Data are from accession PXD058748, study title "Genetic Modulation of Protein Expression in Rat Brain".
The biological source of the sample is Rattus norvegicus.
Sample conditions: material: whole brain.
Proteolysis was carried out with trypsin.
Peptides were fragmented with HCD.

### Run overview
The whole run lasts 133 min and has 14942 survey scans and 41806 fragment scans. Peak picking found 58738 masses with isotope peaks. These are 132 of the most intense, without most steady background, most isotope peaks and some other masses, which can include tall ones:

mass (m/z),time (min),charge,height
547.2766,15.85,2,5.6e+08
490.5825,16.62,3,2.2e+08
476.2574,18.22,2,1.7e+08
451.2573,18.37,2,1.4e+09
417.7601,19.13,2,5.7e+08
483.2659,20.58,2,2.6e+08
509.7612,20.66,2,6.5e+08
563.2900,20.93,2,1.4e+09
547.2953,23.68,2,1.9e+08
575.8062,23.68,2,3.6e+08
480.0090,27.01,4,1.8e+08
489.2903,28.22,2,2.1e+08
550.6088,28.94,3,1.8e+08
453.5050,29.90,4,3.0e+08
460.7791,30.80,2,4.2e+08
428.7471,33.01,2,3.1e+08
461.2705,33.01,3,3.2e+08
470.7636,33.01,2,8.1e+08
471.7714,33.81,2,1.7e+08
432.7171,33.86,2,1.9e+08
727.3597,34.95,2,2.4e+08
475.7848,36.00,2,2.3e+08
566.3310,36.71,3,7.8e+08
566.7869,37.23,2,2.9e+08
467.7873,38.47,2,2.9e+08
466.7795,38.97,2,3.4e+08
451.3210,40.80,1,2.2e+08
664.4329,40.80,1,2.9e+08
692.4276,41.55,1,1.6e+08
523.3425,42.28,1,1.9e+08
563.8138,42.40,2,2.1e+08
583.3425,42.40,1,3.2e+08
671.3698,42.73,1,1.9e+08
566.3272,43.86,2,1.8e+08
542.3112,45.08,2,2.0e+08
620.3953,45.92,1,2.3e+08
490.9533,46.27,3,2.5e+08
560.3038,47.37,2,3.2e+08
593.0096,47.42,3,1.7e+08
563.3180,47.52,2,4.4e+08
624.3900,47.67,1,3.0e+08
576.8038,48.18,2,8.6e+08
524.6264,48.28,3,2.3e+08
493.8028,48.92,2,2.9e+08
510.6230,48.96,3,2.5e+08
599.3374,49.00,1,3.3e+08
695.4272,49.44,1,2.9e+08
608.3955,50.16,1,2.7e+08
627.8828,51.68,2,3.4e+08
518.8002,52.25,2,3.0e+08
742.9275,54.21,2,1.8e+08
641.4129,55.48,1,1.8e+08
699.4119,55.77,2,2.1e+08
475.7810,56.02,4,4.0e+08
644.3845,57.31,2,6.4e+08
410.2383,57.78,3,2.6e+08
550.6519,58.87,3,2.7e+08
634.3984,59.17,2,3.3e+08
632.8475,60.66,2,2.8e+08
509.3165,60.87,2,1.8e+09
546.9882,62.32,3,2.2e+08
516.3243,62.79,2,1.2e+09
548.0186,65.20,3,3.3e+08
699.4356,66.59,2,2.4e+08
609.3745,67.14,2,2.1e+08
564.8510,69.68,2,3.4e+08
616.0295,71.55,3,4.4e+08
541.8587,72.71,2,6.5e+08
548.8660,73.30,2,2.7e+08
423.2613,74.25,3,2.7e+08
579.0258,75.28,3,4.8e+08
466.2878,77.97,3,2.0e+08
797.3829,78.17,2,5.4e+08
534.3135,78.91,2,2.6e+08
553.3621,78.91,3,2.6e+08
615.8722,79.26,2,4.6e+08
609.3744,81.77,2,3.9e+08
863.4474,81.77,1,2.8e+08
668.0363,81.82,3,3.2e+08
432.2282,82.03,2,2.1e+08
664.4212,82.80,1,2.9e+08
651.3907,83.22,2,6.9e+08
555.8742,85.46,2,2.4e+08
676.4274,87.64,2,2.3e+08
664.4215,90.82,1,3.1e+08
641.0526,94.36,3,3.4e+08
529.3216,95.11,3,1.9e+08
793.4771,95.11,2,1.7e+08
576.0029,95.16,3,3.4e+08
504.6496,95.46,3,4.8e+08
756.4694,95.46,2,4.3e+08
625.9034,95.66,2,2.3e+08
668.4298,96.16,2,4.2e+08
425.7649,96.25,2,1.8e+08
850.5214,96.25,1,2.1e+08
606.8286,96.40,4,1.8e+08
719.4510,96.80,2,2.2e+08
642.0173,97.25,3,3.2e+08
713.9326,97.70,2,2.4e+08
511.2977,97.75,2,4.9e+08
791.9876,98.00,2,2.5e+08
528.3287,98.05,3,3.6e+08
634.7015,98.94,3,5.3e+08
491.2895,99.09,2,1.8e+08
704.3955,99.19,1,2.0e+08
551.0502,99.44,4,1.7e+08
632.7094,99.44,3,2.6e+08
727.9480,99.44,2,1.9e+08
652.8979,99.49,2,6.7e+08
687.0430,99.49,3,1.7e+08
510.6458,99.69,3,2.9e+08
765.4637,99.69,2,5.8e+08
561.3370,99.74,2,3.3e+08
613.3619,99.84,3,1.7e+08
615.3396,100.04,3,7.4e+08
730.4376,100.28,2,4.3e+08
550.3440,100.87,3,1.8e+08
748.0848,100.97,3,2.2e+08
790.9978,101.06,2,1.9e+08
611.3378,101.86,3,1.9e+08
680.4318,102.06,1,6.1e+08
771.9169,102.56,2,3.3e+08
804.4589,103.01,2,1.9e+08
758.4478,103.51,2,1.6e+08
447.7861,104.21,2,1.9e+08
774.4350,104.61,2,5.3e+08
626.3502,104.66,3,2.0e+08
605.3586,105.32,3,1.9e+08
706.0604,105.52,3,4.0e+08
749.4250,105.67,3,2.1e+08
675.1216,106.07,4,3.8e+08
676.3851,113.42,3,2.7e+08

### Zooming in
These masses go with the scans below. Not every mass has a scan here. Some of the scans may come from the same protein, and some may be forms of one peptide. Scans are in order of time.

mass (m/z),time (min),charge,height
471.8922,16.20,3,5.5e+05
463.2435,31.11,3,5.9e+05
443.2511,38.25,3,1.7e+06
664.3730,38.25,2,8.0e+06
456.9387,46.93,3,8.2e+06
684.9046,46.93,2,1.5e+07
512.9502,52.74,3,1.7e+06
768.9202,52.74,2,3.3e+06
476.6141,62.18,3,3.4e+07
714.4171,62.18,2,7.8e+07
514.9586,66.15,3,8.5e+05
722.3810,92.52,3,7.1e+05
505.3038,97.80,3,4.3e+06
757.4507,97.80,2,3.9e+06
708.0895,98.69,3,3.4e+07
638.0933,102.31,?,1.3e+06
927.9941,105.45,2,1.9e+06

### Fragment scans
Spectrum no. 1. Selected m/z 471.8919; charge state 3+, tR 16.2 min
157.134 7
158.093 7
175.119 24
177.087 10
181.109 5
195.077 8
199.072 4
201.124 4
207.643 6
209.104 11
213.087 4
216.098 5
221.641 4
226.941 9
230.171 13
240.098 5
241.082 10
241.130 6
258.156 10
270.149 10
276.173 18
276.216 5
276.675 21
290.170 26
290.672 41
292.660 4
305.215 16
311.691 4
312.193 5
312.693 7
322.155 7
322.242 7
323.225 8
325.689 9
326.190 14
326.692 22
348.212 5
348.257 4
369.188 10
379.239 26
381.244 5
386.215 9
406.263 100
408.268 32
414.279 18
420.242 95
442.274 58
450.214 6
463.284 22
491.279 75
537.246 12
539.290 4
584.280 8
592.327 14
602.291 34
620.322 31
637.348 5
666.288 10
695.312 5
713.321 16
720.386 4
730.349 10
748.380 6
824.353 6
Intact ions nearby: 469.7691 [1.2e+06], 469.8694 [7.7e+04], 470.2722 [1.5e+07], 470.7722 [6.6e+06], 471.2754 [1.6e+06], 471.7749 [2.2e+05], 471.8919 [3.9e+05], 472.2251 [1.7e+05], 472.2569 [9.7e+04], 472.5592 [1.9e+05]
Possible identities:
1) [+304.2071]-DAEQESQM[+15.9949]R [confident]
Protein: Guided entry of tail-anchored proteins factor 1 (Get1, Q6P6S5)
Peak labels:
y1 175.119
y2 322.155
y3 450.214
y4 537.246
y5 666.288
b1 420.242
b2 491.279
b3 620.322
b4 748.380
y1-NH3 158.093
y2-CH4SO 258.156
y3-CH4SO 386.215
y5-CH4SO 602.291
y6-CH4SO 730.349
a2 463.284
a3 592.327
a4 720.386
intact tag 305.215

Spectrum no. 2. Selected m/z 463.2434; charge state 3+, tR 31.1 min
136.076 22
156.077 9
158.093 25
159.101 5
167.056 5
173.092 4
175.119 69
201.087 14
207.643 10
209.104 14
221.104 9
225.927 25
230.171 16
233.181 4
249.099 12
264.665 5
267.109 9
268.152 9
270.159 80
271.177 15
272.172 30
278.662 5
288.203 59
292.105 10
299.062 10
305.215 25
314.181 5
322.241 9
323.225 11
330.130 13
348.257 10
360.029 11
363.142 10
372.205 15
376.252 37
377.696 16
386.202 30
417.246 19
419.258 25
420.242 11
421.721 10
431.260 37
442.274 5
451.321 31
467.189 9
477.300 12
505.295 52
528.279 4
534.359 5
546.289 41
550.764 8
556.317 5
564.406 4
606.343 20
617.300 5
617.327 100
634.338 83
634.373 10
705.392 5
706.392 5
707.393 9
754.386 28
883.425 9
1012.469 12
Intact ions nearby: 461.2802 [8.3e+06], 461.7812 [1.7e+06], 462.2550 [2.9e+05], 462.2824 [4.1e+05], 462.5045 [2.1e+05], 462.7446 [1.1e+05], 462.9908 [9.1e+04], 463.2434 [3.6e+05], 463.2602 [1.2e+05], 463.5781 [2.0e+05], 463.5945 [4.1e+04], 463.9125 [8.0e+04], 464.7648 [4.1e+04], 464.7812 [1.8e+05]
Possible identities:
1) [+304.2071]-AEEHAEELR [confident]
Protein: B box and SPRY domain-containing protein (Bspry, Q6P6S3)
Peak labels:
y1 175.119
y2 288.203
y3 417.246
y4 546.289
y5 617.327
y6 754.386
y6^2 377.696
y7 883.425
y8 1012.469
b1 376.252
b2 505.295
b3 634.338
b4^2 386.202
b5^2 421.721
b7^2 550.764
y1-NH3 158.093
y2-NH3 271.177
y4-H2O 528.279
a1 348.257
a2 477.300
a3 606.343
AE-CO internal 173.092
AE internal 201.087
HA internal 209.104
EH-H2O internal 249.099
EH internal 267.109
AEE internal 330.130
EEHA internal 467.189
intact tag 305.215

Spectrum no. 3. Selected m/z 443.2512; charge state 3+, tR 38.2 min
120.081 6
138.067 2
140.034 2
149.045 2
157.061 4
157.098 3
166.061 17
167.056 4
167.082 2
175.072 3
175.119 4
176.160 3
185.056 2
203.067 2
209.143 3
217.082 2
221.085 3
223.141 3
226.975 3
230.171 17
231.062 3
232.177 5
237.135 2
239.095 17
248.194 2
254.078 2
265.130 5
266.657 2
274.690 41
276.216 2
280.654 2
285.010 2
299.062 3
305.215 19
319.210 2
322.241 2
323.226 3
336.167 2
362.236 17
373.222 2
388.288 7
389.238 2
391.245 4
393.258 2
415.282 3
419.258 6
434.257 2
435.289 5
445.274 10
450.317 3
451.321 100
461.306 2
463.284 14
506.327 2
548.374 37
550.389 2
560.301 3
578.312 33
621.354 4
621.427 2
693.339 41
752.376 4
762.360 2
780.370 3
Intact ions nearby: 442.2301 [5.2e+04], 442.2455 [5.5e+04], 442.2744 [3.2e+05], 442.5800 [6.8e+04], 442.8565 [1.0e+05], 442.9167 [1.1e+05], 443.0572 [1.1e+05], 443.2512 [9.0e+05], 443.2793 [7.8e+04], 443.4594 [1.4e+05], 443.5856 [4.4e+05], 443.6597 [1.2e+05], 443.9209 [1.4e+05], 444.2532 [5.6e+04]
Possible identities:
1) [+304.2071]-GTDDSPK[+304.2071] [confident]
Protein: Transcription elongation factor A like 5 (Tceal5, M0RDJ7)
Peak labels:
y1 451.321
y2 548.374
y2^2 274.690
b1 362.236
b2 463.284
b3 578.312
b4 693.339
b5 780.370
b2-H2O 445.274
b3-H2O 560.301
b5-H2O 762.360
a2 435.289
a5 752.376
DS-CO internal 175.072
DS-H2O internal 185.056
DS internal 203.067
TD internal 217.082
DD internal 231.062
intact tag 305.215

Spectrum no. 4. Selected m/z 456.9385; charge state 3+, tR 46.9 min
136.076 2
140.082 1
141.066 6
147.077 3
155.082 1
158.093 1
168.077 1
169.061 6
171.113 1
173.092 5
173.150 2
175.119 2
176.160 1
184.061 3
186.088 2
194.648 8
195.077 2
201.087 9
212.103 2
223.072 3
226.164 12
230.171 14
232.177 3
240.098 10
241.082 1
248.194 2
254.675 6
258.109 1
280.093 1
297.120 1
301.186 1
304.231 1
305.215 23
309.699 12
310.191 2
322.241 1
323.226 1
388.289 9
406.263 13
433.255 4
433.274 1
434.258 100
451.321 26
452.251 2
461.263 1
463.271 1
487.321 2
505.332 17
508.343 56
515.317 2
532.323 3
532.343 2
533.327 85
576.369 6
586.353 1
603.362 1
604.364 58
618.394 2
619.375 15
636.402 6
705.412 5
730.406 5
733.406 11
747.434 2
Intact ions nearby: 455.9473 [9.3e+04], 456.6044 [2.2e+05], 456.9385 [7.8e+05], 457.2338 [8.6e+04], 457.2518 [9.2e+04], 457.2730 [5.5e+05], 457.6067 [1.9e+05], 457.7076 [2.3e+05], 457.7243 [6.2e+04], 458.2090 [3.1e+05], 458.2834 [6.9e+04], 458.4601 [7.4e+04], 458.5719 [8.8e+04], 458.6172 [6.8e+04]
Possible identities:
1) [+304.2071]-EVAEQGK[+304.2071] [confident]
Protein: Disks large homolog 4 (Dlg4, P31016)
Peak labels:
y1 451.321
y1^2 226.164
y2 508.343
y2^2 254.675
y3 636.402
b1 434.258
b2 533.327
b3 604.364
b4 733.406
y3-H2O 618.394
y3-NH3 619.375
y3-NH3^2 310.191
y4-H2O 747.434
b2-H2O 515.317
b3-H2O 586.353
a1 406.263
a2 505.332
a3 576.369
a4 705.412
QG-CO internal 158.093
VA internal 171.113
AE-CO internal 173.092
QG internal 186.088
AE internal 201.087
EQ-H2O internal 240.098
EQ internal 258.109
intact tag 305.215

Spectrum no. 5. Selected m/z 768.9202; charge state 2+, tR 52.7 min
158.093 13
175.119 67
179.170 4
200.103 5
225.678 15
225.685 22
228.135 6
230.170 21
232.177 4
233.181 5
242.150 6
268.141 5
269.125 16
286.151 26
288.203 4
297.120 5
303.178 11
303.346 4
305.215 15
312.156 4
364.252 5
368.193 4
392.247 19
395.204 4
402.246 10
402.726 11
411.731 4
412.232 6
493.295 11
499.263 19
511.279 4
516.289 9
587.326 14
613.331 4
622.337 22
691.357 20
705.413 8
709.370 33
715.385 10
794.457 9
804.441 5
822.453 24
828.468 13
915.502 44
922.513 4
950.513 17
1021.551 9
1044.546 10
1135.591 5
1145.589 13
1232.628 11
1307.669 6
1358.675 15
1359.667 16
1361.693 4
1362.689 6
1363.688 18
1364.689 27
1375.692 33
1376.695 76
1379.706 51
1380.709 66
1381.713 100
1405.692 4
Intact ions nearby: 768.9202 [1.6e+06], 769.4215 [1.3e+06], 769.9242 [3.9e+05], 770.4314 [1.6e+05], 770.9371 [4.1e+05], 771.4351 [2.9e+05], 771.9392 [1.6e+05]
Possible identities:
1) [+304.2071]-STESLQANVQR [confident]
Protein: Large ribosomal subunit protein eL13 (Rpl13, P41123)
Peak labels:
y1 175.119
y2 303.178
y3 402.246
y4 516.289
y5 587.326
y6 715.385
y7 828.468
y8 915.502
y9 1044.546
y10 1145.589
b1 392.247
b2 493.295
b3 622.337
b4 709.370
b5 822.453
b6 950.513
b7 1021.551
b8 1135.591
y1-NH3 158.093
y2-NH3 286.151
y4-NH3 499.263
b4-H2O 691.357
b5-H2O 804.441
a1 364.252
a5 794.457
a6 922.513
QA internal 200.103
VQ internal 228.135
LQ internal 242.150
intact tag 305.215

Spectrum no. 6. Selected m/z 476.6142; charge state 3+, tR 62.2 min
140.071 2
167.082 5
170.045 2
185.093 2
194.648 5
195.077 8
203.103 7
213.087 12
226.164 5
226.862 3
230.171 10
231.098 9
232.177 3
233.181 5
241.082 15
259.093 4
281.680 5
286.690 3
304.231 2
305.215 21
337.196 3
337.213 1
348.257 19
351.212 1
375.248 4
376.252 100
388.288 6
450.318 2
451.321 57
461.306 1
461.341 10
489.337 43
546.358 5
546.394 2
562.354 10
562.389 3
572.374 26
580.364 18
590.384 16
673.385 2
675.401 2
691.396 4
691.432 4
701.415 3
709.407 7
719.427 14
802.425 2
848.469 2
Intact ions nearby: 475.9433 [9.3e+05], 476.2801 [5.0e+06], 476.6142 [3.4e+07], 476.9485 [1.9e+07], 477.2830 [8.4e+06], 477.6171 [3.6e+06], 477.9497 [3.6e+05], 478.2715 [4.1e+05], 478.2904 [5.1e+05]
Possible identities:
1) [+304.2071]-AITEEEK[+304.2071] [confident]
Protein: Large ribosomal subunit protein eL13 (Rpl13, P41123)
Peak labels:
y1 451.321
y1^2 226.164
y2 580.364
y3 709.407
b1 376.252
b2 489.337
b3 590.384
b4 719.427
b5 848.469
y2-H2O 562.354
y2-H2O^2 281.680
y3-H2O 691.396
b3-H2O 572.374
b4-H2O 701.415
a1 348.257
a2 461.341
a3 562.389
a4 691.432
TE-CO internal 203.103
TE-H2O internal 213.087
TE internal 231.098
EE-H2O internal 241.082
EE internal 259.093
intact tag 305.215

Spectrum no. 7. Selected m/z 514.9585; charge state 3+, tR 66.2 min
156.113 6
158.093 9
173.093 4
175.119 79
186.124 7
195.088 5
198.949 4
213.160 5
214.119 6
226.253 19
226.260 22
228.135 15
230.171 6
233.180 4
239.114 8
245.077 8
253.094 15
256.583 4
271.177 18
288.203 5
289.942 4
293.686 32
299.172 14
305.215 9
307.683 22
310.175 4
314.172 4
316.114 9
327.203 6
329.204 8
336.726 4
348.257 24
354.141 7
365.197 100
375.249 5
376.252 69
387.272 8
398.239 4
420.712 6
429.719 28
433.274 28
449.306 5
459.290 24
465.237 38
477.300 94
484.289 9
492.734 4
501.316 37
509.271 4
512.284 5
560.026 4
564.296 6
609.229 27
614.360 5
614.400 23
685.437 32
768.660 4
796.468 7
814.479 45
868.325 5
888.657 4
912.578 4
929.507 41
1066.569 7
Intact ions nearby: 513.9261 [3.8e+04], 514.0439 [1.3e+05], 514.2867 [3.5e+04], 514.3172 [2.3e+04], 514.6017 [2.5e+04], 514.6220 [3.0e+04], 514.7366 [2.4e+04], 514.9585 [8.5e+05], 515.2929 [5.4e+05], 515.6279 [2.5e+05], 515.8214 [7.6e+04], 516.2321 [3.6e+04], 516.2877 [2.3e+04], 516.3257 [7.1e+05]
Possible identities:
1) [+304.2071]-ATHDEAINVLR [confident]
Protein: Multiple PDZ domain protein (Mpdz, O55164)
Peak labels:
y1 175.119
y2 288.203
y3 387.272
y4 501.316
y5 614.400
y6 685.437
y7 814.479
y8 929.507
y9 1066.569
b1 376.252
b2 477.300
b3 614.360
b3^2 307.683
b4^2 365.197
b5^2 429.719
b6^2 465.237
y1-NH3 158.093
y2-NH3 271.177
y4-NH3 484.289
y7-H2O 796.468
b2-H2O 459.290
b5-H2O^2 420.712
a1 348.257
a2 449.306
NV-CO internal 186.124
VL internal 213.160
NV internal 214.119
IN internal 228.135
TH internal 239.114
DE internal 245.077
HD internal 253.094
AIN internal 299.172
EAI internal 314.172
DEA internal 316.114
INV internal 327.203
THD internal 354.141
AINV internal 398.239
intact tag 305.215

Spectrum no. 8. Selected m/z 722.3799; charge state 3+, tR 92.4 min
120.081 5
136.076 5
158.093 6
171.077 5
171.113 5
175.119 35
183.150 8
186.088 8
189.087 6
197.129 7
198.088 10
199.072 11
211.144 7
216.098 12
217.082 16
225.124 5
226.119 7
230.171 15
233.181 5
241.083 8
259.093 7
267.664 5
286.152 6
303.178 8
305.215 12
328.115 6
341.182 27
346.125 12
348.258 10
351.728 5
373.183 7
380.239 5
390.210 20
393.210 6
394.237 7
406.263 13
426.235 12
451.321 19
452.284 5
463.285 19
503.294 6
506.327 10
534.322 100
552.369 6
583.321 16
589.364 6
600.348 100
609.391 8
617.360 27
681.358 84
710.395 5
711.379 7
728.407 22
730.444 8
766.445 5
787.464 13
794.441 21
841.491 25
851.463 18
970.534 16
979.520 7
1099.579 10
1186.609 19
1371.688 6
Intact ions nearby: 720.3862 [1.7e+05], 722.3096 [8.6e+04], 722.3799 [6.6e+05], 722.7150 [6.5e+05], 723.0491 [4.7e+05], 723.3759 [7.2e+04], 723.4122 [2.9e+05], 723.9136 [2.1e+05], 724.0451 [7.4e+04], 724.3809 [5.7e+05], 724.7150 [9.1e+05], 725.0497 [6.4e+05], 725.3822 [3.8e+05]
Possible identities:
1) [+304.2071]-TGAM[+15.9949]LGQSEELQPLSQR [confident]
Protein: Epsin 2 (Epn2, F1LQ45)
Peak labels:
y1 175.119
y2 303.178
y3 390.210
y4 503.294
y5 600.348
y6 728.407
y7 841.491
y8 970.534
y9 1099.579
y10 1186.609
y12 1371.688
b1 406.263
b2 463.285
b3 534.322
b4 681.358
b5 794.441
b6 851.463
b7 979.520
y1-NH3 158.093
y2-NH3 286.152
y3-NH3 373.183
y5-NH3 583.321
y6-H2O 710.395
y6-NH3 711.379
b4-CH4SO 617.360
b5-CH4SO 730.444
b6-CH4SO 787.464
a3 506.327
a5 766.445
LG internal 171.113
PL-CO internal 183.150
GQ internal 186.088
SE-CO internal 189.087
QS-H2O internal 198.088
SE-H2O internal 199.072
PL internal 211.144
QS internal 216.098
SE internal 217.082
QP internal 226.119
EE-H2O internal 241.083
EE internal 259.093
SEE-H2O internal 328.115
SEE internal 346.125
QPLS internal 426.235
LQPL internal 452.284
intact tag 305.215

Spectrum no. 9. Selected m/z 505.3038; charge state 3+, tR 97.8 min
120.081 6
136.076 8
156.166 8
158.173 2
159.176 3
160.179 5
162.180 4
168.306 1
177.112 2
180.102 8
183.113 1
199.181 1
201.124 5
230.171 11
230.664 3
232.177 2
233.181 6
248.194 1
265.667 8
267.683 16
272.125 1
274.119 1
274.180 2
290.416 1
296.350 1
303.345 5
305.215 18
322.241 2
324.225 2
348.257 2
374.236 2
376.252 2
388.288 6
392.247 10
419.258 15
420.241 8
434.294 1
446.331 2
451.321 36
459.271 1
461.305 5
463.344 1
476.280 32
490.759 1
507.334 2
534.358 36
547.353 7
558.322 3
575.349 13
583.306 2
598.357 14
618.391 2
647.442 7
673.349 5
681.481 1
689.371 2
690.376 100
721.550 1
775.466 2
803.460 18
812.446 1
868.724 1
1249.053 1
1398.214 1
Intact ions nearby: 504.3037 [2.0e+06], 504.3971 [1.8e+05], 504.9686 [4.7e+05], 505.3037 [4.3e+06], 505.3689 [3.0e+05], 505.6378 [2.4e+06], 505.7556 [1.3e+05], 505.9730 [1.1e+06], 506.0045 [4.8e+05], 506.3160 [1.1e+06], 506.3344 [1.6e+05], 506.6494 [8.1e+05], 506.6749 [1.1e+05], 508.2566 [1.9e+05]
Possible identities:
1) [+304.2071]-NGVDLLM[+15.9949]K[+304.2071] [confident]
Protein: Actin-related protein 2/3 complex subunit 5 (Arpc5, Q4KLF8)
Peak labels:
y1 451.321
y2 598.357
b1 419.258
b2 476.280
b3 575.349
b4 690.376
b5 803.460
y1-NH3 434.294
y2-CH4SO 534.358
y3-CH4SO 647.442
b3-NH3 558.322
b4-NH3 673.349
a3 547.353
a5 775.466
GVD internal 272.125
intact tag 305.215

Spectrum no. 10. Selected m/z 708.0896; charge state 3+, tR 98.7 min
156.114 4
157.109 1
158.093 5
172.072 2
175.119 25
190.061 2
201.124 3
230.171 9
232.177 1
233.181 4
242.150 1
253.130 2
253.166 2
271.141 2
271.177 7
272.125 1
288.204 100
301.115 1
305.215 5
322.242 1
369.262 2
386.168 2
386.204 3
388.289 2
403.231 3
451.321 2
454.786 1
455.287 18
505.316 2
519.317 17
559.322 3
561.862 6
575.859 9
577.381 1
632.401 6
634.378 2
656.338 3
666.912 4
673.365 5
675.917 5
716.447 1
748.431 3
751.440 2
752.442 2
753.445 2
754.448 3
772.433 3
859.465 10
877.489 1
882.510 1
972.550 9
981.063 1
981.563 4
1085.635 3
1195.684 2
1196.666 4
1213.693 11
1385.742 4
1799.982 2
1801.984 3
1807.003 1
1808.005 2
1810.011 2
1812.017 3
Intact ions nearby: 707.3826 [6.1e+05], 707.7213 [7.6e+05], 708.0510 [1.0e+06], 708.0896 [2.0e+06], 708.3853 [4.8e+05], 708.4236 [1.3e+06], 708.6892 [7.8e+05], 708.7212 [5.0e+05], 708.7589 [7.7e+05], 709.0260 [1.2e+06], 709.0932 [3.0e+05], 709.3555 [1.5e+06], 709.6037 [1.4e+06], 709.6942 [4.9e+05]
Possible identities:
1) [+304.2071]-K[+304.2071]GDQILSVNGVDLR [confident]
Protein: Disks large homolog 4 (Dlg4, P31016)
Peak labels:
y1 175.119
y2 288.204
y3 403.231
y5 559.322
y6 673.365
y7 772.433
y8 859.465
y9 972.550
y10 1085.635
y11 1213.693
y13 1385.742
b1^2 369.262
b3^2 455.287
b4^2 519.317
b5^2 575.859
b6^2 632.401
b7^2 675.917
y1-H2O 157.109
y1-NH3 158.093
y2-NH3 271.177
y3-NH3 386.204
y6-NH3 656.338
y11-H2O 1195.684
y11-NH3 1196.666
b7-H2O^2 666.912
b8-H2O^2 716.447
NG internal 172.072
LS internal 201.124
QI internal 242.150
VNG internal 271.141
GVD internal 272.125
GDQ internal 301.115
NGVD internal 386.168
intact tag 305.215

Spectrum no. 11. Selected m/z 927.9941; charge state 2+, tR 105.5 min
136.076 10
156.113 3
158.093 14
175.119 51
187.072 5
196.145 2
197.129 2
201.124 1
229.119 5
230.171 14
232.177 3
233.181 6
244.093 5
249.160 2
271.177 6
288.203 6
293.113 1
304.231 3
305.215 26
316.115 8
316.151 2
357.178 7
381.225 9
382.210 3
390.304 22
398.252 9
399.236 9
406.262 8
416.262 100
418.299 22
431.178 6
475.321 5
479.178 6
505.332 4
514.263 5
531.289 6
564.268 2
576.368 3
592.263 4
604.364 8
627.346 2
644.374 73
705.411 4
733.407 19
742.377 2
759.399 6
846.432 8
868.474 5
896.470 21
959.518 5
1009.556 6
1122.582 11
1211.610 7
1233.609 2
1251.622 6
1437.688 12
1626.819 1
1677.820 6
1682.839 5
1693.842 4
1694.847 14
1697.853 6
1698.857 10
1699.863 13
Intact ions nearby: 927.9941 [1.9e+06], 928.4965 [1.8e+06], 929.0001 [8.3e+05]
Possible identities:
1) [+304.2071]-IGEEYISDLDQLR [confident]
Protein: Glycogen phosphorylase, muscle form (Pygm, P09812)
Peak labels:
y1 175.119
y2 288.203
y3 416.262
y4 531.289
y5 644.374
y6 759.399
y7 846.432
y8 959.518
y9 1122.582
y10 1251.622
y12 1437.688
b1 418.299
b2 475.321
b3 604.364
b4 733.407
b5 896.470
b6 1009.556
b8 1211.610
y1-NH3 158.093
y2-NH3 271.177
y3-H2O 398.252
y3-NH3 399.236
y4-NH3 514.263
y5-NH3 627.346
y6-NH3 742.377
y10-H2O 1233.609
a1 390.304
a3 576.368
a4 705.411
a5 868.474
GE internal 187.072
IS internal 201.124
DL internal 229.119
DQ internal 244.093
EY internal 293.113
GEE internal 316.115
ISD internal 316.151
LDQ internal 357.178
SDLD internal 431.178
GEEY internal 479.178
Y immonium 136.076
intact tag 305.215

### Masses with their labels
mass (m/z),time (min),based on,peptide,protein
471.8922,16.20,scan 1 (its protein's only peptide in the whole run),[+304.2071]-DAEQESQM[+15.9949]R,Get1 (rests on one peptide)
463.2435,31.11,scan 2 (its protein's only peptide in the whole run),[+304.2071]-AEEHAEELR,Bspry (rests on one peptide)
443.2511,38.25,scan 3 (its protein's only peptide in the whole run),[+304.2071]-GTDDSPK[+304.2071],Tceal5 (rests on one peptide)
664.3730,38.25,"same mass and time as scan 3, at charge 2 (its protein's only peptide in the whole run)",[+304.2071]-GTDDSPK[+304.2071],Tceal5 (rests on one peptide)
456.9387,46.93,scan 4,[+304.2071]-EVAEQGK[+304.2071],Dlg4
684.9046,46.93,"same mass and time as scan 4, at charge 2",[+304.2071]-EVAEQGK[+304.2071],Dlg4
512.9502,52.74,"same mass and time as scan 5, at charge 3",[+304.2071]-STESLQANVQR,Rpl13
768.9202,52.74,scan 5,[+304.2071]-STESLQANVQR,Rpl13
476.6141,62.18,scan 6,[+304.2071]-AITEEEK[+304.2071],Rpl13
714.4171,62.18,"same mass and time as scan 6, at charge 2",[+304.2071]-AITEEEK[+304.2071],Rpl13
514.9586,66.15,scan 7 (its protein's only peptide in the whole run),[+304.2071]-ATHDEAINVLR,Mpdz (rests on one peptide)
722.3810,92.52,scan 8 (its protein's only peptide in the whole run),[+304.2071]-TGAM[+15.9949]LGQSEELQPLSQR,Epn2 (rests on one peptide)
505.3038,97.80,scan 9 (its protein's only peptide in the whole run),[+304.2071]-NGVDLLM[+15.9949]K[+304.2071],Arpc5 (rests on one peptide)
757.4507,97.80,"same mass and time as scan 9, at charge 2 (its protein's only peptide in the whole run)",[+304.2071]-NGVDLLM[+15.9949]K[+304.2071],Arpc5 (rests on one peptide)
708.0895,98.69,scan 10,[+304.2071]-K[+304.2071]GDQILSVNGVDLR,Dlg4
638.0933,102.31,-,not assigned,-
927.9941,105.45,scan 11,[+304.2071]-IGEEYISDLDQLR,Pygm

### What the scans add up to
- Scans 4 and 10: 2 peptides of Disks large homolog 4 (Dlg4, P31016). These scans cover residues 355-368 and 618-624 of its 724 residues.
- Scans 5 and 6: 2 peptides of Large ribosomal subunit protein eL13 (Rpl13, P41123). These scans cover residues 106-116 and 168-174 of its 211 residues.